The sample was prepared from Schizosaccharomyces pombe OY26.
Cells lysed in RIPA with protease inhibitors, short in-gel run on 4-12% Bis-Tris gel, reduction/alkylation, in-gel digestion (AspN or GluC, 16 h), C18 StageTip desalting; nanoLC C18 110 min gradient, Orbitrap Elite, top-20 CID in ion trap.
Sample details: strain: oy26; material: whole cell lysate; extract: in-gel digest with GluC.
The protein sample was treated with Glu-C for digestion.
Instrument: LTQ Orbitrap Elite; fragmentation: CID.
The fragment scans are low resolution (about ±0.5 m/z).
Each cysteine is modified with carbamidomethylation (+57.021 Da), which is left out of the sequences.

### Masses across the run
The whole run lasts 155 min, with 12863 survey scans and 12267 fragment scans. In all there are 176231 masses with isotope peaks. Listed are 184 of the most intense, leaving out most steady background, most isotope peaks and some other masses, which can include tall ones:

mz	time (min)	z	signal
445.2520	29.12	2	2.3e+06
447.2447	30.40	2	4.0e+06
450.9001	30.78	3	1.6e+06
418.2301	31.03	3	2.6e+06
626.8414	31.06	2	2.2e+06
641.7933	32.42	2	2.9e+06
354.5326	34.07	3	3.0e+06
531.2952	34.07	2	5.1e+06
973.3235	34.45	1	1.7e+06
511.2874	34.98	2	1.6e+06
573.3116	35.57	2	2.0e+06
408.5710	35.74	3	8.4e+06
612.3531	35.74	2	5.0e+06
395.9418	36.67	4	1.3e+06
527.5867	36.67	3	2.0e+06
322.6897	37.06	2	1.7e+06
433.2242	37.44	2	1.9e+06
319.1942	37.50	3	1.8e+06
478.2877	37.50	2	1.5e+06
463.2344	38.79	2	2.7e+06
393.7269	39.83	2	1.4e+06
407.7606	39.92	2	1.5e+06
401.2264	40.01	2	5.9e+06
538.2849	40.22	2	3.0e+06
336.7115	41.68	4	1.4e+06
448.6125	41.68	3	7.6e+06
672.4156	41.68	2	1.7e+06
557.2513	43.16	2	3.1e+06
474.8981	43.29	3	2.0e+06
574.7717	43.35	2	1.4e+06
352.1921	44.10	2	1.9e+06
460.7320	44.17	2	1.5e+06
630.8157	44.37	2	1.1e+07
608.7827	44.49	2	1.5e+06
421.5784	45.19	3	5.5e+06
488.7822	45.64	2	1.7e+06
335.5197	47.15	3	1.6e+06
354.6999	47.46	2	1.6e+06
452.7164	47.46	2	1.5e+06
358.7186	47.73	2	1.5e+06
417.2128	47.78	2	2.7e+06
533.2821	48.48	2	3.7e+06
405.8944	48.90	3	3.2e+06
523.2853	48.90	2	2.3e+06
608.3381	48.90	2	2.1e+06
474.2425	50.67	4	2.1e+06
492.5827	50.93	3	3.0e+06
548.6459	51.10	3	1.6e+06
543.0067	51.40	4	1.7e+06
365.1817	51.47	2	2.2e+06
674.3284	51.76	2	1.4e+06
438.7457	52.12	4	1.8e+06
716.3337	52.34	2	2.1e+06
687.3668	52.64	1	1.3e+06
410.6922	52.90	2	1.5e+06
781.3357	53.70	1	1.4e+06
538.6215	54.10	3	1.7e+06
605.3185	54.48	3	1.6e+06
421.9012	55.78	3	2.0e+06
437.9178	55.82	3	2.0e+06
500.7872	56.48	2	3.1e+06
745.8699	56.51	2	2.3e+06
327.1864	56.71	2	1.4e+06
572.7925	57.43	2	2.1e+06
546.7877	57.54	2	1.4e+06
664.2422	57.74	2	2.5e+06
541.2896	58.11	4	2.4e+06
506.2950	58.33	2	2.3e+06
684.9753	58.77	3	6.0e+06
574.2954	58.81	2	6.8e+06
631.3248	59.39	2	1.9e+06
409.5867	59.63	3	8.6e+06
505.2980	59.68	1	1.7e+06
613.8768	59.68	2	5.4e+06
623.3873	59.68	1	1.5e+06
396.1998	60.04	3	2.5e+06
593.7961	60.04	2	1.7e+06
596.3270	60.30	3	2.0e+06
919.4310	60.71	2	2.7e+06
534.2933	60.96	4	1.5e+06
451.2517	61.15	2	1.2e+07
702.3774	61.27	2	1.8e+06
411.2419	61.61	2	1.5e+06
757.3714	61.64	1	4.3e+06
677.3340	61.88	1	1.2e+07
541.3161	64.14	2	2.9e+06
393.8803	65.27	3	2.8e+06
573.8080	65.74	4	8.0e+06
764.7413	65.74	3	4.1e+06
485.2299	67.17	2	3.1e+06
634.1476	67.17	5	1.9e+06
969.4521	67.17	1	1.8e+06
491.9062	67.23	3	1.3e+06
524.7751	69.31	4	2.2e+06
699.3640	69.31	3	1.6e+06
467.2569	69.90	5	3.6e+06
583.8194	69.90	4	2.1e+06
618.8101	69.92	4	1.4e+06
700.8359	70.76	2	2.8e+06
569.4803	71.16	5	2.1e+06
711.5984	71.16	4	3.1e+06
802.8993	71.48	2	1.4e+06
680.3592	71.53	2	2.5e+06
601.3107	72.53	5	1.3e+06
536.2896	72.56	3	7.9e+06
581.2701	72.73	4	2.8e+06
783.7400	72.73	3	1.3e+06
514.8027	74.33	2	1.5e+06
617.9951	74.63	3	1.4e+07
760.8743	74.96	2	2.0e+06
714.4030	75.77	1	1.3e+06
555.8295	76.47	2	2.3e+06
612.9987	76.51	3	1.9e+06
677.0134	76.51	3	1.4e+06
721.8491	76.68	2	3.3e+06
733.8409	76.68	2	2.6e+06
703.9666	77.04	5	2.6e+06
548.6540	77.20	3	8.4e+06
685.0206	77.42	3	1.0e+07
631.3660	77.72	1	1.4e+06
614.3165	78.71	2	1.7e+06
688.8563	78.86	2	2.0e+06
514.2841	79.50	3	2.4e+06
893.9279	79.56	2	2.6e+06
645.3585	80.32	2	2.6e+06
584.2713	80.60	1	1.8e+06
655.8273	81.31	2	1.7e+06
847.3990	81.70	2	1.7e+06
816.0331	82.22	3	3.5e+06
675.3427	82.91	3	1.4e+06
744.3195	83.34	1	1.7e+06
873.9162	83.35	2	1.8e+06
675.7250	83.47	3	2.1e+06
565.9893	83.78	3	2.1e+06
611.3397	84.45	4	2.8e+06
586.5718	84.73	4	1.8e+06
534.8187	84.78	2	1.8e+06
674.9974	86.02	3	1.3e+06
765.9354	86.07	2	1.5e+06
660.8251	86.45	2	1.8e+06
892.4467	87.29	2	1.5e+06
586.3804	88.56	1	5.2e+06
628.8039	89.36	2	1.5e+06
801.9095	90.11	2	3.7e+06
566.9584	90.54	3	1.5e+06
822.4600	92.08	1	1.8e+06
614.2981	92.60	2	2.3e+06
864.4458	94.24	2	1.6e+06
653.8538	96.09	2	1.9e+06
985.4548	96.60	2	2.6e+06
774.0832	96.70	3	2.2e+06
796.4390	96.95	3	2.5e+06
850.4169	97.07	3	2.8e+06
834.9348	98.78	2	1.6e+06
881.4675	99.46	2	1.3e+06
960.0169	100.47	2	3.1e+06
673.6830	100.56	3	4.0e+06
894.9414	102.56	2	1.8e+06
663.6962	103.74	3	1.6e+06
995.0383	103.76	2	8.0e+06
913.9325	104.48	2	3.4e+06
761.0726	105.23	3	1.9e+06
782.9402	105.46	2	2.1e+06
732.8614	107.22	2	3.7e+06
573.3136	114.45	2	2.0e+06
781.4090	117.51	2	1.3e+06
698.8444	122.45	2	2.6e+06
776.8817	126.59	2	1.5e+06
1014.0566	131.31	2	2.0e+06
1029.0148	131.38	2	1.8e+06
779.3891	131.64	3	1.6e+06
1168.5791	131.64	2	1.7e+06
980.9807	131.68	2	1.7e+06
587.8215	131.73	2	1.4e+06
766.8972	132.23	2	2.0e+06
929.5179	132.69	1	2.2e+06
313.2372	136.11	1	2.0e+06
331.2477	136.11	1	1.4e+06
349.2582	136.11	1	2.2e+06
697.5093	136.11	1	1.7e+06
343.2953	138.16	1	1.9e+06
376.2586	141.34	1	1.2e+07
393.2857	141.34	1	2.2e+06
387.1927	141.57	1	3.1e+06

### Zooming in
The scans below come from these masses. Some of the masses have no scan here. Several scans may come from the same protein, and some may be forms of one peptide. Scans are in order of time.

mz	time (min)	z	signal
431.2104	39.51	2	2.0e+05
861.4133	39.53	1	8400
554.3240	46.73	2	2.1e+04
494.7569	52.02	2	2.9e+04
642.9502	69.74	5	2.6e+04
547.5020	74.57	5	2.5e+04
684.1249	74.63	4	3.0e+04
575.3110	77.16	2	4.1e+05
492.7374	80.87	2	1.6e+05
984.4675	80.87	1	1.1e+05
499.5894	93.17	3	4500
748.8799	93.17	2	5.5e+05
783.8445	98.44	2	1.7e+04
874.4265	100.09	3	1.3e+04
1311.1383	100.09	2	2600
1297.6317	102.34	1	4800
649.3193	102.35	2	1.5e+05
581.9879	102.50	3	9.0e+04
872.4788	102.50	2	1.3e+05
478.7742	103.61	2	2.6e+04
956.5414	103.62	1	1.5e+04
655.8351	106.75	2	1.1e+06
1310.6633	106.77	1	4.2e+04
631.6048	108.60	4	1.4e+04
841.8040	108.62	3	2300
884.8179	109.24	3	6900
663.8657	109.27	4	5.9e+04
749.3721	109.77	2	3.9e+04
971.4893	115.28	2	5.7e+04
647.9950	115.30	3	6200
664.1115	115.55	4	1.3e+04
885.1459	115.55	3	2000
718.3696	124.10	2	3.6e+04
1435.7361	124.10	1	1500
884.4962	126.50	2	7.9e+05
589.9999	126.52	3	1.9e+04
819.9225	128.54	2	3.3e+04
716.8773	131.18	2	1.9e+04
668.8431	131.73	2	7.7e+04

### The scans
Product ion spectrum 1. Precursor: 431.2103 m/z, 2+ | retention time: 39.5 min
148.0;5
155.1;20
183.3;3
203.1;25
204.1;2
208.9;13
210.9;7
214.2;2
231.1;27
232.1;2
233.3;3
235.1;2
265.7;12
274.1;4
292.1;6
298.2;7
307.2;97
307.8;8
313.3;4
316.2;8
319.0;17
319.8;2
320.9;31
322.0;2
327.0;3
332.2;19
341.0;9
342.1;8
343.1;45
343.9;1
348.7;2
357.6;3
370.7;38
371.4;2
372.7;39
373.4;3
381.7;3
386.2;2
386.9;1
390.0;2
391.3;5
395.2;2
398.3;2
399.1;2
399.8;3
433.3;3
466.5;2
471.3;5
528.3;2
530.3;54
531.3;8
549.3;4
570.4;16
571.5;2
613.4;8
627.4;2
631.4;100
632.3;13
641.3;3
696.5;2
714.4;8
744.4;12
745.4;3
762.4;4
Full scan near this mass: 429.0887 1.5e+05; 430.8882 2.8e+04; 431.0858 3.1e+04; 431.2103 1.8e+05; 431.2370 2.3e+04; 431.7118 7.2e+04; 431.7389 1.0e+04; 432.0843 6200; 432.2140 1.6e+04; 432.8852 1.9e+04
Likeliest peptide: VMTPREE
Match probability: 0.99
Protein: Inosine-5'-monophosphate dehydrogenase (gua1, O14344)
Interpreted peaks:
- 631.4: y5+
- 530.3: y4+
- 372.7: y6-H2O++
- 231.1: b2+
- 203.1: a2+
- 332.2: b3+
- 632.3: y5+ isotope
- 744.4: y6-H2O+
- 265.7: y4++
- 531.3: y4+ isotope
- 316.2: y5++
- 714.4: b6+
- 613.4: y5-H2O+
- 148.0: y1+
- 762.4: y6+
- 433.3: y3+
- 381.7: y6++

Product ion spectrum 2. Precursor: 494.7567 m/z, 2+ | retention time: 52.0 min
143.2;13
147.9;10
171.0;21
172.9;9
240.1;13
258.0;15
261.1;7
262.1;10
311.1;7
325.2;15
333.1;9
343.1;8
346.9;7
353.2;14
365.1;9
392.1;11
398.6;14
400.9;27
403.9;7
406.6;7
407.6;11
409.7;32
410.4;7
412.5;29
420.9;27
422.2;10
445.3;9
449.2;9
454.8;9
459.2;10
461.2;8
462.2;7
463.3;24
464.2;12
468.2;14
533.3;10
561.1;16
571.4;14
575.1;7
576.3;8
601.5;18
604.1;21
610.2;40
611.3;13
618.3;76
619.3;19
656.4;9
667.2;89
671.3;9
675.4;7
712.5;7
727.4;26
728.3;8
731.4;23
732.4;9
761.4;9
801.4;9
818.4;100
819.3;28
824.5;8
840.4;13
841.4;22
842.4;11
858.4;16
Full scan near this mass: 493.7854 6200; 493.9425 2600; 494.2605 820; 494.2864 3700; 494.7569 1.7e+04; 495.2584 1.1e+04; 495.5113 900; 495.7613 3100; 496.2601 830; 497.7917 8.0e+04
Likeliest peptide: GISLERANE
Match probability: 0.98
Protein: Inosine-5'-monophosphate dehydrogenase (gua1, O14344)
Interpreted peaks:
- 818.4: y7+
- 618.3: y5+
- 409.7: y7++
- 819.3: y7+ isotope
- 727.4: b7+
- 731.4: y6+
- 841.4: b8+
- 171.0: b2+
- 619.3: y5+ isotope
- 258.0: b3+
- 353.2: b4-H2O+
- 240.1: b3-H2O+
- 842.4: b8+ isotope
- 262.1: y2+
- 147.9: y1+
- 656.4: b6+
- 732.4: y6+ isotope
- 801.4: y7-NH3+
- 333.1: y3+
- 728.3: b7+ isotope
- 824.5: b8-NH3+

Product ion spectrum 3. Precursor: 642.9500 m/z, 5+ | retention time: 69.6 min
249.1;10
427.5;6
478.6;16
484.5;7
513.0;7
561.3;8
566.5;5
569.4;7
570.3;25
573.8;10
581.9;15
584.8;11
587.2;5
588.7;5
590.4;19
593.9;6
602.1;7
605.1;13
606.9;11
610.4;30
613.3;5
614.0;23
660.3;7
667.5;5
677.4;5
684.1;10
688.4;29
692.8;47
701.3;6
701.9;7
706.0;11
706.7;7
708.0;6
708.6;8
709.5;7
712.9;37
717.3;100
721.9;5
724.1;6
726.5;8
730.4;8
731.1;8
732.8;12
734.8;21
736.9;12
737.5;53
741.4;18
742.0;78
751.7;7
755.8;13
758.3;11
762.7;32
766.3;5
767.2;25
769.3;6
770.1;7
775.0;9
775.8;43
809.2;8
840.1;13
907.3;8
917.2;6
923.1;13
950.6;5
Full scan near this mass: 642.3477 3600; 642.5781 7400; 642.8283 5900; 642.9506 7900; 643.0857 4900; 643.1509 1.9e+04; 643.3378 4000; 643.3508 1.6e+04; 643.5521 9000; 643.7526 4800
Likeliest peptide: N[Deamidated]GKLRGKLVGIVTSRDVQFHKDTNTPVTE
Match probability: 0.85
Protein: Inosine-5'-monophosphate dehydrogenase (gua1, O14344)
Interpreted peaks:
- 737.5: b7-H2O+
- 712.9: b14++
- 570.3: b5+
- 923.1: b25+++
- 758.3: y13++
- 249.1: y2+
- 484.5: b9++
- 660.3: y6+
- 569.4: b11++
- 950.6: b9-NH3+

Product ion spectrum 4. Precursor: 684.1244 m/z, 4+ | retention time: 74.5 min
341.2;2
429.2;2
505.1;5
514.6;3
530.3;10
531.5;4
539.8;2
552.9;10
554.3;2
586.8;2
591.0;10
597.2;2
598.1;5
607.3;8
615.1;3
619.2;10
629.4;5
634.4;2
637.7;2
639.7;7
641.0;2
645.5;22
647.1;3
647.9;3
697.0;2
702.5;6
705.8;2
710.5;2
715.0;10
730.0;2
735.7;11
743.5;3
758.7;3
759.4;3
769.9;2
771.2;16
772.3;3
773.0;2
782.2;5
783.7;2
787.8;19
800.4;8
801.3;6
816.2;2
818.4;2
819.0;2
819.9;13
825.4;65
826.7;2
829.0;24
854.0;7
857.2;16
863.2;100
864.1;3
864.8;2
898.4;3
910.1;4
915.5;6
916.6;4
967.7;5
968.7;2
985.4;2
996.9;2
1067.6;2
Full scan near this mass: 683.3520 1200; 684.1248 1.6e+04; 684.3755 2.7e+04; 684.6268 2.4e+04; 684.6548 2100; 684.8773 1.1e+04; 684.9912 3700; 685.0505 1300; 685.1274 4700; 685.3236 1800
Likeliest peptide: LTNKTKADVKGGTLIDYDGNVRLLE
Match probability: 0.99
Protein: Probable UTP--glucose-1-phosphate uridylyltransferase (fyu1, P78811)
Interpreted peaks:
- 863.2: b24+++
- 825.4: b23+++
- 645.5: b18+++
- 787.8: b22+++
- 771.2: b15++
- 735.7: b21+++
- 530.3: y4+
- 552.9: b16+++
- 800.4: y7+
- 915.5: y8+
- 629.4: y5+
- 967.7: b18++
- 910.1: b17++
- 531.5: y4+ isotope
- 916.6: y8+ isotope
- 743.5: y6+

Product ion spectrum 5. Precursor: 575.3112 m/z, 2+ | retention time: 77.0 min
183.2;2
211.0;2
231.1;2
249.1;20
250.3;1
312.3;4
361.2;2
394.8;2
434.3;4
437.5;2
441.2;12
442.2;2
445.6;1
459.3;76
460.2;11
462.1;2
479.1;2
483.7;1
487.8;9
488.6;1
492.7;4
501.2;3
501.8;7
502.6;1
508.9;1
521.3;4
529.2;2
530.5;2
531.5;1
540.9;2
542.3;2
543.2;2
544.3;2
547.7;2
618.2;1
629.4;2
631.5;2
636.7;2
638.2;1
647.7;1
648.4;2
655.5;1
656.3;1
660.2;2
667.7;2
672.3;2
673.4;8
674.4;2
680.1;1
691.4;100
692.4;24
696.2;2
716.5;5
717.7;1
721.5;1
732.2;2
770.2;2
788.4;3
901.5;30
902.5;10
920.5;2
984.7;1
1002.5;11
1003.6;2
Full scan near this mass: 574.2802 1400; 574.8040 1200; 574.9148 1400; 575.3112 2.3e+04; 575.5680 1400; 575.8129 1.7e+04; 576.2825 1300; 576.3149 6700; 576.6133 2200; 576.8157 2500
Likeliest peptide: TKGFSGIPITE
Match probability: 0.99
Protein: Inosine-5'-monophosphate dehydrogenase (gua1, O14344)
Interpreted peaks:
- 691.4: b7+
- 459.3: y4+
- 901.5: b9+
- 692.4: b7+ isotope
- 249.1: y2+
- 441.2: y4-H2O+
- 1002.5: b10+
- 460.2: y4+ isotope
- 902.5: b9+ isotope
- 673.4: b7-H2O+
- 501.8: b10++
- 716.5: y7+
- 521.3: b5+
- 434.3: b4+
- 788.4: b8+
- 920.5: y9+
- 394.8: b8++
- 1003.6: b10+ isotope
- 442.2: y4-H2O+ isotope
- 717.7: y7+ isotope

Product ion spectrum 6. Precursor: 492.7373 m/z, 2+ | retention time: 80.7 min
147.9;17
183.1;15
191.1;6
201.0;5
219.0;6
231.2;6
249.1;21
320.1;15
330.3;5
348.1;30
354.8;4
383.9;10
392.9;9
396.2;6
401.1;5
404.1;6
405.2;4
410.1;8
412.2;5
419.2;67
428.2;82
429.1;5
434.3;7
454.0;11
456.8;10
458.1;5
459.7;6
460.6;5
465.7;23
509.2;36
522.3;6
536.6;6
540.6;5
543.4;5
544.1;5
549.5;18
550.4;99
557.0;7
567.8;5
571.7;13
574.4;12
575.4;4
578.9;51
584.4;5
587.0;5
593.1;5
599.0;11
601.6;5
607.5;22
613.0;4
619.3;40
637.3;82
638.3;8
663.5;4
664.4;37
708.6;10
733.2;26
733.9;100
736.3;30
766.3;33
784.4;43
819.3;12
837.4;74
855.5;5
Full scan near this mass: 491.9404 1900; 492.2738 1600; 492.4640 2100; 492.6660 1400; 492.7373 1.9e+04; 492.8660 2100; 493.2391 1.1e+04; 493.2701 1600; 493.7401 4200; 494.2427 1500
Likeliest peptide: [Acetyl]-SAFKPYTE
Match probability: 0.99
Protein: Inosine-5'-monophosphate dehydrogenase (gua1, O14344)
Interpreted peaks:
- 637.3: y5+
- 428.2: y7++
- 837.4: b7+
- 419.2: b7++ or y7-H2O++
- 784.4: y6+
- 509.2: y4+
- 736.3: b6+
- 348.1: b3+
- 249.1: y2+
- 147.9: y1+
- 320.1: a3+
- 183.1: b2-H2O+
- 819.3: b7-H2O+
- 383.9: y6-H2O++
- 392.9: y6++
- 638.3: y5+ isotope
- 201.0: b2+
- 330.3: b3-H2O+
- 855.5: y7+
- 412.2: y3+

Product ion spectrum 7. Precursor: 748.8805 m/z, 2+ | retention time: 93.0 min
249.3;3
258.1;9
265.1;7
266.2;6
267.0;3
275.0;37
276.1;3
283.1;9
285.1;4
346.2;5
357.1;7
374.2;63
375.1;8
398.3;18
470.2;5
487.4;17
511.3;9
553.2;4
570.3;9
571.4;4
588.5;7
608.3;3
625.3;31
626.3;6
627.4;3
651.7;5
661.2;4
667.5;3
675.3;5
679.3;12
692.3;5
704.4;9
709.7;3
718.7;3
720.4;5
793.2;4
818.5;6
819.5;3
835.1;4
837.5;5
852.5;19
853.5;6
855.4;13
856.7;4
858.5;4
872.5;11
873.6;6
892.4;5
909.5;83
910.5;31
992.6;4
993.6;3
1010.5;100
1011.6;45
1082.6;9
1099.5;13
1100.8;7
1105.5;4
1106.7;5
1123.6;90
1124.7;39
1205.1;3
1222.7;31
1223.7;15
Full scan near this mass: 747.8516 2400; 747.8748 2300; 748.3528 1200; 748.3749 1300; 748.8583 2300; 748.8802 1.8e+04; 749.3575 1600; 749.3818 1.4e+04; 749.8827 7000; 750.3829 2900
Likeliest peptide: NCVITGNLNILEH
Match probability: 0.99
Protein: Probable UTP--glucose-1-phosphate uridylyltransferase (fyu1, P78811)
Interpreted peaks:
- 1010.5: y9+
- 1123.6: y10+
- 909.5: y8+
- 374.2: b3+
- 1011.6: y9+ isotope
- 1124.7: y10+ isotope
- 275.0: b2+
- 1222.7: y11+
- 910.5: y8+ isotope
- 625.3: y5+
- 852.5: y7+
- 398.3: y3+
- 487.4: b4+
- 1223.7: y11+ isotope
- 855.4: b8-NH3+
- 1099.5: b10+
- 872.5: b8+
- 258.1: b2-NH3+
- 511.3: y4+
- 1082.6: b10-NH3+
- 570.3: b5-H2O+
- 375.1: b3+ isotope
- 357.1: b3-NH3+
- 626.3: y5+ isotope
- 853.5: y7+ isotope
- 873.6: b8+ isotope
- 346.2: a3+
- 470.2: b4-NH3+
- 720.4: y6-H2O+
- 1106.7: y10-NH3+
- 892.4: y8-NH3+
- 992.6: y9-H2O+
- 285.1: y2+
- 608.3: y5-NH3+

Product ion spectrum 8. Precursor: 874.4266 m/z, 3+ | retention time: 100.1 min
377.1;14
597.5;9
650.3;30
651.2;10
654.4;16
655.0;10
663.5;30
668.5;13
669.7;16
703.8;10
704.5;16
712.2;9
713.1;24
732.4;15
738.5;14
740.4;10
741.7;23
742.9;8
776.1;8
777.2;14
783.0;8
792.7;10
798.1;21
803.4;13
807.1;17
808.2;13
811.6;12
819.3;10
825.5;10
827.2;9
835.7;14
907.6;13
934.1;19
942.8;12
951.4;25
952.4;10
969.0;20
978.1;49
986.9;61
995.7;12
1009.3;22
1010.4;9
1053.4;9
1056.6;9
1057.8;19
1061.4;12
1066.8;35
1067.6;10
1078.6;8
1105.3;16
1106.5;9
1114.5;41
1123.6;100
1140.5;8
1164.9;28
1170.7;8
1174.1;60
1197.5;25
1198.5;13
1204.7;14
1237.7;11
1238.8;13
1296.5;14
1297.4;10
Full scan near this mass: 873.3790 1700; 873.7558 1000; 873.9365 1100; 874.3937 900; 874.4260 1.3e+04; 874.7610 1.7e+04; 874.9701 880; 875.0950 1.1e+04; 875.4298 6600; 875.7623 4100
Likeliest peptide: QTASLIAAGADGLRVGMGSGSACITQE
Match probability: 0.99
Protein: Inosine-5'-monophosphate dehydrogenase (gua1, O14344)
Interpreted peaks:
- 986.9: b22++
- 1114.5: b24-H2O++ or b24-NH3++
- 1066.8: b23++
- 663.5: b14++
- 650.3: y5+
- 1197.5: y12+
- 951.4: b21++
- 713.1: b15++
- 741.7: b16++
- 1009.3: y10+
- 969.0: y20++
- 807.1: b17++
- 377.1: y3+
- 835.7: b18++
- 1296.5: y13+
- 907.6: b20++
- 1198.5: y12+ isotope
- 1237.7: b26++
- 1297.4: y13+ isotope
- 651.2: y5+ isotope
- 1056.6: b12+
- 1010.4: y10+ isotope
- 1140.5: y11+

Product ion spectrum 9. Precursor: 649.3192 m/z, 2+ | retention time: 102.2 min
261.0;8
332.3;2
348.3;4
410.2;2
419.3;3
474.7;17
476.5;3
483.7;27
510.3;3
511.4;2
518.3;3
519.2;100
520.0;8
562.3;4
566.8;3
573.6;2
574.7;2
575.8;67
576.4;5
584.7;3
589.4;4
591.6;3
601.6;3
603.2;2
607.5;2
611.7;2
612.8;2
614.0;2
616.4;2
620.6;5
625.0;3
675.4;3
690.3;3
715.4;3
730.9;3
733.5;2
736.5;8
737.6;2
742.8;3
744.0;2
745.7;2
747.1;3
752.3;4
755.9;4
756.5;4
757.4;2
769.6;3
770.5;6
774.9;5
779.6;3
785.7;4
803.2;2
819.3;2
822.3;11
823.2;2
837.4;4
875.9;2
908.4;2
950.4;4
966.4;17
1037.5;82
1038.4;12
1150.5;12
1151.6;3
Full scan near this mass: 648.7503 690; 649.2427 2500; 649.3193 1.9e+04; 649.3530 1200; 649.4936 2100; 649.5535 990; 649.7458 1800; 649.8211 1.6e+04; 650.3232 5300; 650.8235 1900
Compared with scan 6, this peptide measures about 313.16 Da heavier. Shared peaks include that scan's b3+, b6+ and b7+. Moved by the same mass: that scan's y2+ to 562.3 (y5+ here), y4+ to 822.3 (y7+ here), y5+ to 950.4 (y8+ here).
Likeliest peptide: [Acetyl]-SAFKPYTEALE
Match probability: 0.99
Protein: Inosine-5'-monophosphate dehydrogenase (gua1, O14344)
Interpreted peaks:
- 519.2: b9++
- 1037.5: b9+
- 575.8: b10++ or y10-H2O++
- 483.7: b8++
- 966.4: b8+
- 474.7: b8-H2O++
- 1150.5: b10+
- 1038.4: b9+ isotope
- 822.3: y7+
- 736.5: b6+
- 261.0: y2+
- 837.4: b7+
- 348.3: b3+
- 562.3: y5+
- 950.4: y8+
- 819.3: b7-H2O+
- 332.3: y3+
- 823.2: y7+ isotope
- 737.6: b6+ isotope

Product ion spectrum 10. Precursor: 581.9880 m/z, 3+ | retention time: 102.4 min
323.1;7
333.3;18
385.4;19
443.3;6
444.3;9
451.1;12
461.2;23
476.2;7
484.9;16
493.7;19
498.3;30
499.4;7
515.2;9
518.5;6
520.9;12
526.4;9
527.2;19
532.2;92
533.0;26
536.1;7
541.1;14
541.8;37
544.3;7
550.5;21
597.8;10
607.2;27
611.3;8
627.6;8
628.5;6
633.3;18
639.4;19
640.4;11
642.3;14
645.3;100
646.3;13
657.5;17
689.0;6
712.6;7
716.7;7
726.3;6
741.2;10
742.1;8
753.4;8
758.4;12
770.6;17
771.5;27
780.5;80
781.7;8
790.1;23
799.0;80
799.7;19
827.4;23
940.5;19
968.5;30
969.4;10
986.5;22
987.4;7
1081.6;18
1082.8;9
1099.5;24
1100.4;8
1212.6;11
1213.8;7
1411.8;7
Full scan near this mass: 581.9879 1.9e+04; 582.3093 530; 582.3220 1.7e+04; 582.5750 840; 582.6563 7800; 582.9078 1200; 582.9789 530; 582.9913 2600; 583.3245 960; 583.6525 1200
Likeliest peptide: ALTNSGIIDTLIAQGKE
Match probability: 0.99
Protein: Probable UTP--glucose-1-phosphate uridylyltransferase (fyu1, P78811)
Interpreted peaks:
- 645.3: y6+
- 532.2: y5+
- 799.0: b16++
- 780.5: y15++
- 541.8: b11-H2O++
- 968.5: b10-H2O+
- 771.5: y15-H2O++
- 607.2: b12++
- 1099.5: b11+
- 790.1: b16-H2O++
- 461.2: y4+
- 986.5: b10+
- 550.5: b11++
- 639.4: b7-H2O+
- 527.2: b6-NH3+
- 493.7: b10++
- 633.3: b13-H2O++
- 333.3: y3+
- 1081.6: b11-H2O+
- 484.9: b10-H2O++
- 642.3: b13++
- 646.3: y6+ isotope
- 758.4: y7+
- 1212.6: b12+
- 969.4: b10-H2O+ isotope
- 597.8: b12-H2O++
- 515.2: y5-NH3+
- 1082.8: b11-H2O+ isotope
- 753.4: b8-NH3+
- 1100.4: b11+ isotope
- 1213.8: b12+ isotope
- 323.1: y6++
- 1411.8: b14+
- 987.4: b10+ isotope

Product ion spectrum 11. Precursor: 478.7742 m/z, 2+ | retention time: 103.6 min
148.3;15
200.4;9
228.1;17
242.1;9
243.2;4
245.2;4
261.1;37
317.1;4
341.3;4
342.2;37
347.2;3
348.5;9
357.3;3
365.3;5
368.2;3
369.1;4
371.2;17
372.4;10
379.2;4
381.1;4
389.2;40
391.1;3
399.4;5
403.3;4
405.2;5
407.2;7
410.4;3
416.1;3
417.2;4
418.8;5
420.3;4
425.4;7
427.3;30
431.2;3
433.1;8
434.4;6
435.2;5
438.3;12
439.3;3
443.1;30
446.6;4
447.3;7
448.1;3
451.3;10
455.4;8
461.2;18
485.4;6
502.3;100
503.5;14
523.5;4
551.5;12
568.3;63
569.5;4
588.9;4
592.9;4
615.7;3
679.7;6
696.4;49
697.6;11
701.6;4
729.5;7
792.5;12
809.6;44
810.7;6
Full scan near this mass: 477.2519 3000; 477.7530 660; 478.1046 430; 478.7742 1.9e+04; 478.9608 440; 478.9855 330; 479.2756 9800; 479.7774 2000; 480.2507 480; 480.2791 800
Likeliest peptide: NINIIQLE
Match probability: 0.99
Protein: Probable UTP--glucose-1-phosphate uridylyltransferase (fyu1, P78811)
Interpreted peaks:
- 502.3: y4+
- 568.3: b5+
- 696.4: b6+
- 809.6: b7+
- 389.2: y3+
- 261.1: y2+
- 342.2: b3+
- 371.2: y3-H2O+
- 228.1: b2+
- 503.5: y4+ isotope
- 438.3: b4-NH3+
- 792.5: b7-NH3+
- 697.6: b6+ isotope
- 729.5: y6+
- 810.7: b7+ isotope
- 569.5: b5+ isotope
- 439.3: b4-NH3+ isotope

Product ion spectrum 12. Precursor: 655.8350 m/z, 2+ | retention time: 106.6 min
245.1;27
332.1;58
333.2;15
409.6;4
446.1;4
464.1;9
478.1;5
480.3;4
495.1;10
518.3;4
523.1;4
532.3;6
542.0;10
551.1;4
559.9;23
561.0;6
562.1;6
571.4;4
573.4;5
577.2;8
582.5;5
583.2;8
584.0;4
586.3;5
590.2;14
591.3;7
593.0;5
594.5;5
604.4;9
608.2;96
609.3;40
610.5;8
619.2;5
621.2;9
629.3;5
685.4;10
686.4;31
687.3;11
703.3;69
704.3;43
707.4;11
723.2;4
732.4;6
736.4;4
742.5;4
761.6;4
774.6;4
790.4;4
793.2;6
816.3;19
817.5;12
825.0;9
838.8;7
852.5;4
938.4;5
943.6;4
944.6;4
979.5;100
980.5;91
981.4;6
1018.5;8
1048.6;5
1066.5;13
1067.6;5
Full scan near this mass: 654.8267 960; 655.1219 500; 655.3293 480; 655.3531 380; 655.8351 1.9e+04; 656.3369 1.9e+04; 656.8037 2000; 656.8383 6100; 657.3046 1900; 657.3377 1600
Likeliest peptide: IGQSFAVLYSPE
Match probability: 0.90
Protein: Cell wall protein ecm33 (ecm33, O13960)
Interpreted peaks:
- 979.5: b9+
- 608.2: y5+
- 703.3: b7+
- 332.1: y3+
- 609.3: y5+ isotope
- 245.1: y2+
- 816.3: b8+
- 590.2: y5-H2O+
- 1066.5: b10+
- 817.5: b8+ isotope
- 707.4: y6+
- 495.1: y4+
- 685.4: b7-H2O+
- 604.4: b6+
- 591.3: y5-H2O+ isotope
- 1067.6: b10+ isotope
- 478.1: y4-NH3+
- 586.3: b6-H2O+

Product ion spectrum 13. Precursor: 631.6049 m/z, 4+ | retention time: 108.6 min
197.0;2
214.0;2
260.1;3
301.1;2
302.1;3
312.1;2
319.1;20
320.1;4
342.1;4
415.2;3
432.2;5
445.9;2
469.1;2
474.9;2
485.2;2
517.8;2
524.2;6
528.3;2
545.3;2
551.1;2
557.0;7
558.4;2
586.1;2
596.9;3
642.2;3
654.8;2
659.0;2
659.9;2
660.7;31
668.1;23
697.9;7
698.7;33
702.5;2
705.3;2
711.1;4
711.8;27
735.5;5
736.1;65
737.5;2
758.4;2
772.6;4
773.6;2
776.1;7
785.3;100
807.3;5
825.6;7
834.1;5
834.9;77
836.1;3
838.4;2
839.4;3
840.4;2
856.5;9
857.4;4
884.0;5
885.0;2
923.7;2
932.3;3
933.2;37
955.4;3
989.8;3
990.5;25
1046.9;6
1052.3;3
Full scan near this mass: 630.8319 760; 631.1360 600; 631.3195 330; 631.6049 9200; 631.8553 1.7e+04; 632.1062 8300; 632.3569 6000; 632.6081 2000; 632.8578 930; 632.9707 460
Likeliest peptide: NGFILDPVVFSPQHTVGDVLKIK
Match probability: 0.99
Protein: Inosine-5'-monophosphate dehydrogenase (gua1, O14344)
Interpreted peaks:
- 785.3: y14++
- 834.9: y15++
- 736.1: y20+++
- 660.7: y18+++
- 711.8: y13++
- 990.5: y18++
- 668.1: y12++
- 319.1: b3+
- 856.5: b8+
- 1046.9: y19++
- 884.0: y16++
- 432.2: b4+
- 772.6: y7+
- 857.4: b8+ isotope
- 838.4: b8-H2O+
- 773.6: y7+ isotope

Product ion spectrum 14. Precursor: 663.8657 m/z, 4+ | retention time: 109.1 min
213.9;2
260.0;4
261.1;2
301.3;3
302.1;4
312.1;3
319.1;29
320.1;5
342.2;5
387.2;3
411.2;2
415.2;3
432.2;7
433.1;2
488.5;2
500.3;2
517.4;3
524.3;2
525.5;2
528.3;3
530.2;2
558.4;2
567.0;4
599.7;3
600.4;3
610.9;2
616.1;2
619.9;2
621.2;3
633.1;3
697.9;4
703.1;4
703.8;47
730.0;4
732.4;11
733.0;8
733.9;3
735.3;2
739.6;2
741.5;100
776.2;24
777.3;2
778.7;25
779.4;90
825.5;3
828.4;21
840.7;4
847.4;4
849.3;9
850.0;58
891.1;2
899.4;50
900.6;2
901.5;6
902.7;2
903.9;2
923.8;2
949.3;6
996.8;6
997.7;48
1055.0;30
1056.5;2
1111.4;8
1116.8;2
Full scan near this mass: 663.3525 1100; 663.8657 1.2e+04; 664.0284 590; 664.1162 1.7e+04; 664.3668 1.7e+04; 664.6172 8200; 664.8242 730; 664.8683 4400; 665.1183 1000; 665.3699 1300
Against scan 13, this peptide measures about 129.04 Da heavier. Shared peaks include scan 13's b3+ and b4+. Shifted by that mass, divided by the ion's charge: that scan's y7+ to 901.5 (y8+ here), y12++ to 732.4 (y13++ here), y15++ to 899.4 (y16++ here), y18++ to 1055.0 (y19++ here), y18+++ to 703.8 (y19+++ here).
Likeliest peptide: NGFILDPVVFSPQHTVGDVLKIKE
Match probability: 0.99
Protein: Inosine-5'-monophosphate dehydrogenase (gua1, O14344)
Interpreted peaks:
- 741.5: y20+++
- 899.4: y16++
- 703.8: y19+++
- 1055.0: y19++
- 319.1: b3+
- 778.7: y21+++
- 776.2: y14++ or b14++
- 828.4: a8+
- 732.4: y13++
- 849.3: y15++
- 1111.4: y20++
- 432.2: b4+
- 901.5: y8+
- 302.1: b3-NH3+
- 415.2: b4-NH3+
- 517.4: y4+
- 528.3: b5-NH3+
- 433.1: b4+ isotope
- 500.3: y4-NH3+

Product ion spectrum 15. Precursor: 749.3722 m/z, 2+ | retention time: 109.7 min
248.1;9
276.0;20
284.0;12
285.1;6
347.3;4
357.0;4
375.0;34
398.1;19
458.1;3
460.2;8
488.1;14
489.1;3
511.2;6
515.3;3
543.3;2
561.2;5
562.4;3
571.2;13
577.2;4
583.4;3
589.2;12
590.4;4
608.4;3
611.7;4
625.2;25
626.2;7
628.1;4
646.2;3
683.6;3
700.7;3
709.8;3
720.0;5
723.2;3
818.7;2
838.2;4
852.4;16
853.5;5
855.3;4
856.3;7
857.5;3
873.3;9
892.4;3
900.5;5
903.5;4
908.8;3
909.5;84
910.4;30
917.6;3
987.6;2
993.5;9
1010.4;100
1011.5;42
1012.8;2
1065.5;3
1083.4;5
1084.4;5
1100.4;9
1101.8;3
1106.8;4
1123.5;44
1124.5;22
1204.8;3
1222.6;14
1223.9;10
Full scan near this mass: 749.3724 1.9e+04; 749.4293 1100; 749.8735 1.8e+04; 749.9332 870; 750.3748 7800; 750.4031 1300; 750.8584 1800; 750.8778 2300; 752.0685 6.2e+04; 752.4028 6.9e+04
Compared with scan 7, the neutral mass is about 0.98 Da heavier. Recurring here: that scan's y3+, y4+, y5+, y7+, y8+, y9+, y10+ and y11+.
Likeliest peptide: N[Deamidated]CVITGNLNILEH
Match probability: 0.99
Protein: Probable UTP--glucose-1-phosphate uridylyltransferase (fyu1, P78811)
Interpreted peaks:
- 1010.4: y9+
- 909.5: y8+
- 1123.5: y10+
- 1011.5: y9+ isotope
- 375.0: b3+
- 910.4: y8+ isotope
- 625.2: y5+
- 1124.5: y10+ isotope
- 276.0: b2+
- 398.1: y3+
- 852.4: y7+
- 488.1: b4+
- 1222.6: y11+
- 571.2: b5-H2O+
- 589.2: b5+
- 1100.4: b10+
- 248.1: a2+
- 873.3: b8+
- 856.3: b8-NH3+
- 626.2: y5+ isotope
- 511.2: y4+
- 853.5: y7+ isotope
- 1083.4: b10-NH3+
- 561.2: a5+
- 611.7: y11++
- 628.1: b6-H2O+
- 357.0: b3-H2O+
- 855.3: b8-H2O+
- 892.4: y8-NH3+
- 489.1: b4+ isotope
- 646.2: b6+

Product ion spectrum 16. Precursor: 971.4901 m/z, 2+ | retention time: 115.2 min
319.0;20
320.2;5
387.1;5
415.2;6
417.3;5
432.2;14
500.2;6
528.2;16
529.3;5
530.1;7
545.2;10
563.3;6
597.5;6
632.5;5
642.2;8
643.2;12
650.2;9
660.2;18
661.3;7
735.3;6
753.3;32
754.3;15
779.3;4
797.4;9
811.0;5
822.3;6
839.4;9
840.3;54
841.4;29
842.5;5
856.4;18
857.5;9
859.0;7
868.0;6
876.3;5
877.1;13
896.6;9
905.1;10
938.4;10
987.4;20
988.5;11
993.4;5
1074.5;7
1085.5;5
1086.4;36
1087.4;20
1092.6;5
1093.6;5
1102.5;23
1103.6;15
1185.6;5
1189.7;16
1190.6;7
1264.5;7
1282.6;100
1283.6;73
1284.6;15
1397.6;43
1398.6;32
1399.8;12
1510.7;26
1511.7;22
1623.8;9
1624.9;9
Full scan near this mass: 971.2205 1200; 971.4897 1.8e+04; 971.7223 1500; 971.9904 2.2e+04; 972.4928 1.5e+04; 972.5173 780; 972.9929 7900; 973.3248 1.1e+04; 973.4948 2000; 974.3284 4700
Compared with scan 13, the neutral mass is about 581.42 Da lighter. The peaks in common include that scan's b3+, b4+ and b8+.
Likeliest peptide: NGFILDPVVFSPQHTVGD
Match probability: 0.99
Protein: Inosine-5'-monophosphate dehydrogenase (gua1, O14344)
Interpreted peaks:
- 1282.6: y12+
- 1283.6: y12+ isotope
- 840.3: y8+
- 1397.6: y13+
- 1086.4: y10+
- 753.3: y7+
- 1398.6: y13+ isotope
- 841.4: y8+ isotope
- 1510.7: y14+
- 1102.5: b10+
- 1511.7: y14+ isotope
- 1087.4: y10+ isotope
- 319.0: b3+
- 987.4: y9+
- 660.2: b6+
- 856.4: b8+
- 528.2: b5-NH3+ or y5+
- 1189.7: b11+
- 1103.6: b10+ isotope
- 754.3: y7+ isotope
- 432.2: b4+
- 643.2: b6-NH3+
- 988.5: y9+ isotope
- 905.1: b17++
- 938.4: b9-NH3+
- 545.2: b5+
- 857.5: b8+ isotope
- 1624.9: y15+ isotope
- 1623.8: y15+
- 839.4: b8-NH3+
- 1190.6: b11+ isotope
- 1264.5: y12-H2O+
- 1074.5: a10+
- 661.3: b6+ isotope
- 735.3: y7-H2O+
- 415.2: b4-NH3+
- 822.3: y8-H2O+
- 1085.5: b10-NH3+
- 1185.6: y11+

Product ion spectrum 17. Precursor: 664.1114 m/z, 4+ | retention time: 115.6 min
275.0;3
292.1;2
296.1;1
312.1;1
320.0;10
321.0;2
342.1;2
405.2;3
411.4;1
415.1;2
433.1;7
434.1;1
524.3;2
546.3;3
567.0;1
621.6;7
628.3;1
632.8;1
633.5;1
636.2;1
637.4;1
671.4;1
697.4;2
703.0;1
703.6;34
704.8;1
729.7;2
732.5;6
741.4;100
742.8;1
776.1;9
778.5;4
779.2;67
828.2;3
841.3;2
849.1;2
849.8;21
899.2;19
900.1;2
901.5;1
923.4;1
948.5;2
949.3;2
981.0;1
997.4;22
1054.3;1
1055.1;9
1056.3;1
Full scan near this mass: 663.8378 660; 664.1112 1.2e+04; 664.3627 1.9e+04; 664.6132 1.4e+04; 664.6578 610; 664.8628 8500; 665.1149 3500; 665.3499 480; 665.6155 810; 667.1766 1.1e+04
Relative to scan 14, this peptide measures about 0.98 Da heavier. The peaks in common include scan 14's y13++, y16++, y19++, y19+++, y20+++ and y21+++.
Likeliest peptide: N[Deamidated]GFILDPVVFSPQHTVGDVLKIKE
Match probability: 0.95
Protein: Inosine-5'-monophosphate dehydrogenase (gua1, O14344)
Interpreted peaks:
- 741.4: y20+++
- 779.2: y21+++
- 703.6: y19+++
- 997.4: y18++
- 849.8: y15++
- 899.2: y16++
- 320.0: b3+
- 776.1: y14++
- 1055.1: y19++
- 433.1: b4+
- 732.5: y13++
- 546.3: b5+
- 405.2: a4+
- 948.5: y17++
- 434.1: b4+ isotope

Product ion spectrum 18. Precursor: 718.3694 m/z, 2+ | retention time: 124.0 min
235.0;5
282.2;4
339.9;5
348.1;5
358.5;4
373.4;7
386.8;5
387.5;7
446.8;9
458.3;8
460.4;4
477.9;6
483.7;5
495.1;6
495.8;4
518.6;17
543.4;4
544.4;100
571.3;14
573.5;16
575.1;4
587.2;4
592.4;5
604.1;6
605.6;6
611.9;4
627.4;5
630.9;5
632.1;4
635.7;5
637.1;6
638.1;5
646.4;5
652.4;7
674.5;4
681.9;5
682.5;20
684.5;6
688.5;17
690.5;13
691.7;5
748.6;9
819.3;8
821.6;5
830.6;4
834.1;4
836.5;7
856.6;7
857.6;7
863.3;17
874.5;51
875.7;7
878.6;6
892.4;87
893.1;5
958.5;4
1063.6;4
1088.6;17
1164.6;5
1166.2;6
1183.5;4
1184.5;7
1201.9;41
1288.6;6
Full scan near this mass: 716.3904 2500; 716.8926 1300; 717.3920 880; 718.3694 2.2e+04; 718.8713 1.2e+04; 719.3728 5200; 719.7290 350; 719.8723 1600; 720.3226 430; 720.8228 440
Likeliest peptide: TGLTSIDGFPVISE
Match probability: 0.99
Protein: Cell wall protein ecm33 (ecm33, O13960)
Interpreted peaks:
- 544.4: y5+
- 892.4: b9+
- 874.5: b9-H2O+
- 1201.9: b12+
- 688.5: b7+
- 863.3: y8+
- 1088.6: b11+
- 573.5: b6+
- 748.6: y7+
- 373.4: b4+
- 235.0: y2+
- 1164.6: y11+
- 348.1: y3+
- 460.4: b5+
- 1063.6: y10+
- 958.5: y9-H2O+

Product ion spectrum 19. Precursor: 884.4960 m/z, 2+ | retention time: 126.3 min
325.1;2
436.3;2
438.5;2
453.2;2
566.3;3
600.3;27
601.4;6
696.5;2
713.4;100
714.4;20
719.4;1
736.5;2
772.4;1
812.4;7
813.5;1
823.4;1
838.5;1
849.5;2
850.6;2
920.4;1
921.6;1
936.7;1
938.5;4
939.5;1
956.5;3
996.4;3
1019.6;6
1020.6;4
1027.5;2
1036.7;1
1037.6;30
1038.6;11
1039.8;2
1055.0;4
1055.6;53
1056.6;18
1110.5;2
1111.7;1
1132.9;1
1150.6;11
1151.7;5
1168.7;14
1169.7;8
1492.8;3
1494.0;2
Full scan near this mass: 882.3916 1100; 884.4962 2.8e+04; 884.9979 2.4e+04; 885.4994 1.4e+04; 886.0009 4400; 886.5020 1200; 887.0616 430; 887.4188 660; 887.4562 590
Likeliest peptide: LTSVGSLNLAVLPNLQE
Match probability: 0.90
Protein: Cell wall protein ecm33 (ecm33, O13960)
Interpreted peaks:
- 713.4: y6+
- 1055.6: b11+
- 1037.6: b11-H2O+
- 600.3: y5+
- 714.4: y6+ isotope
- 1056.6: b11+ isotope
- 1168.7: b12+
- 1150.6: b12-H2O+
- 1038.6: b11-H2O+ isotope
- 1169.7: b12+ isotope
- 812.4: y7+
- 601.4: y5+ isotope
- 938.5: b10-H2O+
- 956.5: b10+
- 1492.8: b15+
- 996.4: y9+
- 1110.5: y10+
- 1494.0: b15+ isotope
- 813.5: y7+ isotope
- 772.4: b8+
- 1111.7: y10+ isotope

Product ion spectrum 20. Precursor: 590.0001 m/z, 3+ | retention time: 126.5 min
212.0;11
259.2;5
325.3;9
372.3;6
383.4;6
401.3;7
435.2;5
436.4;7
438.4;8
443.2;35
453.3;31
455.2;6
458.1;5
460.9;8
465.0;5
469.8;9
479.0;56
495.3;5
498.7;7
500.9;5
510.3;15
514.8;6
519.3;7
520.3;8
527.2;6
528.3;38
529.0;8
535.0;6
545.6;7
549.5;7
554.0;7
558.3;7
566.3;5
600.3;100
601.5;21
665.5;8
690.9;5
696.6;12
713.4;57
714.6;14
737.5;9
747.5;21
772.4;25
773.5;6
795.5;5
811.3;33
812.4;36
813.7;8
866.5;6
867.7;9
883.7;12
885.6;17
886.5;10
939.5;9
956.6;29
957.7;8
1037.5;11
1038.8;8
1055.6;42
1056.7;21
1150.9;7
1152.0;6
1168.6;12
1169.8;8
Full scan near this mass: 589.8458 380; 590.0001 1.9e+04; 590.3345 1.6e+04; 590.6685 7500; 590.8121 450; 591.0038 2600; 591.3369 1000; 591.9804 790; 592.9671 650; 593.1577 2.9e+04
The same neutral mass as scan 19, at another charge and at about the same time. Recurring here: that scan's b8+, b10+, b11+, b12+, y5+, y6+ and y7+.
Likeliest peptide: LTSVGSLNLAVLPNLQE
Match probability: 0.99
Protein: Cell wall protein ecm33 (ecm33, O13960)
Interpreted peaks:
- 600.3: y5+
- 713.4: y6+
- 479.0: b10++
- 1055.6: b11+
- 528.3: b11++
- 812.4: y7+
- 443.2: b9++
- 811.3: b16++
- 956.6: b10+
- 772.4: b8+
- 601.5: y5+ isotope
- 1056.7: b11+ isotope
- 885.6: b9+
- 714.6: y6+ isotope
- 1168.6: b12+
- 1037.5: b11-H2O+
- 886.5: b9+ isotope
- 469.8: b10-H2O++
- 939.5: b10-NH3+
- 1169.8: b12+ isotope
- 957.7: b10+ isotope
- 401.3: b4+
- 519.3: b11-H2O++
- 527.2: b6-H2O+
- 773.5: b8+ isotope
- 458.1: b5+
- 795.5: y7-NH3+

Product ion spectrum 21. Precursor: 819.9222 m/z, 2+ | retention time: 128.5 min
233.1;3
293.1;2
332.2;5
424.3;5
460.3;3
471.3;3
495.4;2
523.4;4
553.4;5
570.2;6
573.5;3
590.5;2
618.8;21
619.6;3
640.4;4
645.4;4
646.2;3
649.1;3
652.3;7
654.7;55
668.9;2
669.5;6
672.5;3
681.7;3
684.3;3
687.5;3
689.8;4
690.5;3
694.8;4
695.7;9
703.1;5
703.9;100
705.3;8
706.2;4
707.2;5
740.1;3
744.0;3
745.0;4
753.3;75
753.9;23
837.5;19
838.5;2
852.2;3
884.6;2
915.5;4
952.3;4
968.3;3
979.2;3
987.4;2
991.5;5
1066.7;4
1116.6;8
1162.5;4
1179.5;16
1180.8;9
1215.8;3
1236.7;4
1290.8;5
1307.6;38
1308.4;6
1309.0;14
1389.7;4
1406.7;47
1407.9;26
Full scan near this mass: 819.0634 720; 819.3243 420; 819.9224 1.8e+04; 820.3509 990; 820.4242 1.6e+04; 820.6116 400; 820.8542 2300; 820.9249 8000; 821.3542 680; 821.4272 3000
Likeliest peptide: YLFVSNIDNLGAVVD
Match probability: 0.99
Protein: Probable UTP--glucose-1-phosphate uridylyltransferase (fyu1, P78811)
Interpreted peaks:
- 1406.7: b13+
- 1307.6: b12+
- 1407.9: b13+ isotope
- 837.5: b7+
- 1179.5: b10+
- 1116.6: y11+
- 707.2: b6-NH3+
- 332.2: y3+
- 424.3: b3+
- 915.5: y9+
- 1162.5: b10-NH3+
- 952.3: b8+
- 523.4: b4+
- 1236.7: b11+
- 1389.7: b13-NH3+
- 460.3: y5+
- 233.1: y2+
- 838.5: b7+ isotope

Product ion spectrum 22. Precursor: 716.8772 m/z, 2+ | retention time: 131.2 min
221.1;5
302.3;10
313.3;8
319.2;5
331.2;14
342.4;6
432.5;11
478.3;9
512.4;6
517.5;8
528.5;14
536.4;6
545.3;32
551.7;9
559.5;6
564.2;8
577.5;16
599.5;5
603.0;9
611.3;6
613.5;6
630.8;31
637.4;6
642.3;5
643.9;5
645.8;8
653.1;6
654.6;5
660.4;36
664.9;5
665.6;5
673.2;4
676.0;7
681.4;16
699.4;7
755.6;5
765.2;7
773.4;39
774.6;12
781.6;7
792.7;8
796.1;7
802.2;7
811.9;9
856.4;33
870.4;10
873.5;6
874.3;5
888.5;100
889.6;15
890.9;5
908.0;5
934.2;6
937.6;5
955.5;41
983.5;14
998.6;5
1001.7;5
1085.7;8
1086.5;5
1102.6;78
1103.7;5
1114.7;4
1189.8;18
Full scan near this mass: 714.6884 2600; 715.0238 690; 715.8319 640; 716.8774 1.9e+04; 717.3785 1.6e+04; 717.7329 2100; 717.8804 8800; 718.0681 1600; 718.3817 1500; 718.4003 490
Compared with scan 16, the neutral mass is about 509.23 Da lighter. Shared peaks include that scan's b3+, b4+, b5+, b6+, b8+, b10+ and b11+. Shifted by that mass: that scan's y8+ to 331.2 (y3+ here), y9+ to 478.3 (y4+ here), y10+ to 577.5 (y5+ here), y12+ to 773.4 (y7+ here), y13+ to 888.5 (y8+ here).
Likeliest peptide: NGFILDPVVFSPQ
Match probability: 0.99
Protein: Inosine-5'-monophosphate dehydrogenase (gua1, O14344)
Interpreted peaks:
- 888.5: y8+
- 1102.6: b10+
- 955.5: b9+
- 773.4: y7+
- 660.4: b6+
- 856.4: b8+
- 545.3: b5+
- 1189.8: b11+
- 577.5: y5+
- 889.6: y8+ isotope
- 331.2: y3+
- 983.5: y9-H2O+
- 528.5: b5-NH3+
- 774.6: y7+ isotope
- 432.5: b4+
- 870.4: y8-H2O+
- 302.3: b3-NH3+
- 478.3: y4+
- 1085.7: b10-NH3+
- 313.3: y3-H2O+
- 642.3: b6-H2O+
- 319.2: b3+
- 937.6: b9-H2O+
- 755.6: y7-H2O+
- 1103.7: b10+ isotope
- 1001.7: y9+
- 1114.7: y10+

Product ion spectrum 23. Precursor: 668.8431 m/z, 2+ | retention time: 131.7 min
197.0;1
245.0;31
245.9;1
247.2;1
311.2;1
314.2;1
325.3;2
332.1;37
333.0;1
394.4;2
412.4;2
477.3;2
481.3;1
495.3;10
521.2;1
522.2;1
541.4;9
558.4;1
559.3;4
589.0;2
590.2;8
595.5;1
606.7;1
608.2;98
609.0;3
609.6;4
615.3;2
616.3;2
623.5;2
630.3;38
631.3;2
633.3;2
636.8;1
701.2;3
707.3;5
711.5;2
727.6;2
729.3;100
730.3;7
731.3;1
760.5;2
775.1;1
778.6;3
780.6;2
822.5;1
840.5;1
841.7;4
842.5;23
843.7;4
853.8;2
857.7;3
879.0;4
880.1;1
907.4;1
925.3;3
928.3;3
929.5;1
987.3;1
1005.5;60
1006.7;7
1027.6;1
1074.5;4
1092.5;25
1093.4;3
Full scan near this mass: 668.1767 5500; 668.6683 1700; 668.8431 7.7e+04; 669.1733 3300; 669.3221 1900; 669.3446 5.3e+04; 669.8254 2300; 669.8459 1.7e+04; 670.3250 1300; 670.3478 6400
Against scan 12, this peptide measures about 26.02 Da heavier. Recurring here: scan 12's y2+, y3+, y4+, y5+ and y6+. Shifted by that mass: scan 12's b6+ to 630.3, b7+ to 729.3, b8+ to 842.5, b9+ to 1005.5, b10+ to 1092.5.
Likeliest peptide: [Delta:H(2)C(2)]-IGQSFAVLYSPE
Match probability: 0.90
Protein: Cell wall protein ecm33 (ecm33, O13960)
Interpreted peaks:
- 729.3: b7+
- 608.2: y5+
- 1005.5: b9+
- 630.3: b6+
- 332.1: y3+
- 245.0: y2+
- 1092.5: b10+
- 842.5: b8+
- 495.3: y4+
- 590.2: y5-H2O+
- 730.3: b7+ isotope
- 707.3: y6+
- 559.3: b5+
- 843.7: b8+ isotope
- 1074.5: b10-H2O+
- 1093.4: b10+ isotope
- 925.3: y8+
- 631.3: b6+ isotope

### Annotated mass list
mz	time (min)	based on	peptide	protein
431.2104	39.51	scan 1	VMTPREE	gua1
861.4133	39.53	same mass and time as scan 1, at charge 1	VMTPREE	gua1
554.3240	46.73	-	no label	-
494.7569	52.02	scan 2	GISLERANE	gua1
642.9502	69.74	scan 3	N[Deamidated]GKLRGKLVGIVTSRDVQFHKDTNTPVTE	gua1
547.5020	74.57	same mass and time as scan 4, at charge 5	LTNKTKADVKGGTLIDYDGNVRLLE	fyu1
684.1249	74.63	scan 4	LTNKTKADVKGGTLIDYDGNVRLLE	fyu1
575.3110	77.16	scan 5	TKGFSGIPITE	gua1
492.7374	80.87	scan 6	[Acetyl]-SAFKPYTE	gua1
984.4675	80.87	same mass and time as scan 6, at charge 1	[Acetyl]-SAFKPYTE	gua1
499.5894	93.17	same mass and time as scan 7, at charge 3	NCVITGNLNILEH	fyu1
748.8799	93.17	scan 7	NCVITGNLNILEH	fyu1
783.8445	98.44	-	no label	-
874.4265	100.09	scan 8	QTASLIAAGADGLRVGMGSGSACITQE	gua1
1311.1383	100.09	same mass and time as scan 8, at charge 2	QTASLIAAGADGLRVGMGSGSACITQE	gua1
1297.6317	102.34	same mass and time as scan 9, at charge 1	[Acetyl]-SAFKPYTEALE	gua1
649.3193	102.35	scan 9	[Acetyl]-SAFKPYTEALE	gua1
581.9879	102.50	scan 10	ALTNSGIIDTLIAQGKE	fyu1
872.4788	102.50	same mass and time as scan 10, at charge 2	ALTNSGIIDTLIAQGKE	fyu1
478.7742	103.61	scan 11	NINIIQLE	fyu1
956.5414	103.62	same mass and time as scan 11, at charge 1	NINIIQLE	fyu1
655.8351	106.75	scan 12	IGQSFAVLYSPE	ecm33
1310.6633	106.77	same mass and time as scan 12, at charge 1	IGQSFAVLYSPE	ecm33
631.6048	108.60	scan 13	NGFILDPVVFSPQHTVGDVLKIK	gua1
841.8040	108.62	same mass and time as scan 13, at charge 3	NGFILDPVVFSPQHTVGDVLKIK	gua1
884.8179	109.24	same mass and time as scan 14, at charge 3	NGFILDPVVFSPQHTVGDVLKIKE	gua1
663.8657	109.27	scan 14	NGFILDPVVFSPQHTVGDVLKIKE	gua1
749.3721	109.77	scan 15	N[Deamidated]CVITGNLNILEH	fyu1
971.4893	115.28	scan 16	NGFILDPVVFSPQHTVGD	gua1
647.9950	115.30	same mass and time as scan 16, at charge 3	NGFILDPVVFSPQHTVGD	gua1
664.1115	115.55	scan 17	N[Deamidated]GFILDPVVFSPQHTVGDVLKIKE	gua1
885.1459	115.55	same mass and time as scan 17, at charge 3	N[Deamidated]GFILDPVVFSPQHTVGDVLKIKE	gua1
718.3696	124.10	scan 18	TGLTSIDGFPVISE	ecm33
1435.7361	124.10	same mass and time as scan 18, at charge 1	TGLTSIDGFPVISE	ecm33
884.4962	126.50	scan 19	LTSVGSLNLAVLPNLQE	ecm33
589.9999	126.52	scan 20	LTSVGSLNLAVLPNLQE	ecm33
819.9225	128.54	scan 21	YLFVSNIDNLGAVVD	fyu1
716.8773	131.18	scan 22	NGFILDPVVFSPQ	gua1
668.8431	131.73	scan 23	[Delta:H(2)C(2)]-IGQSFAVLYSPE	ecm33

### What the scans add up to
- Scans 1, 2, 3, 5, 6, 8, 9, 13, 14, 16, 17 and 22: 11 peptides of Inosine-5'-monophosphate dehydrogenase (gua1, O14344). These scans cover residues 2-12, 119-189, 196-204 and 315-341 of its 524 residues.
- Scans 4, 7, 10, 11, 15 and 21: 5 peptides of Probable UTP--glucose-1-phosphate uridylyltransferase (fyu1, P78811). These scans cover residues 228-259, 277-301, 360-367 and 494-506 of its 506 residues.
- Scans 12, 18, 19, 20 and 23: 3 peptides of Cell wall protein ecm33 (ecm33, O13960). These scans cover residues 113-129, 245-256 and 277-290 of its 421 residues.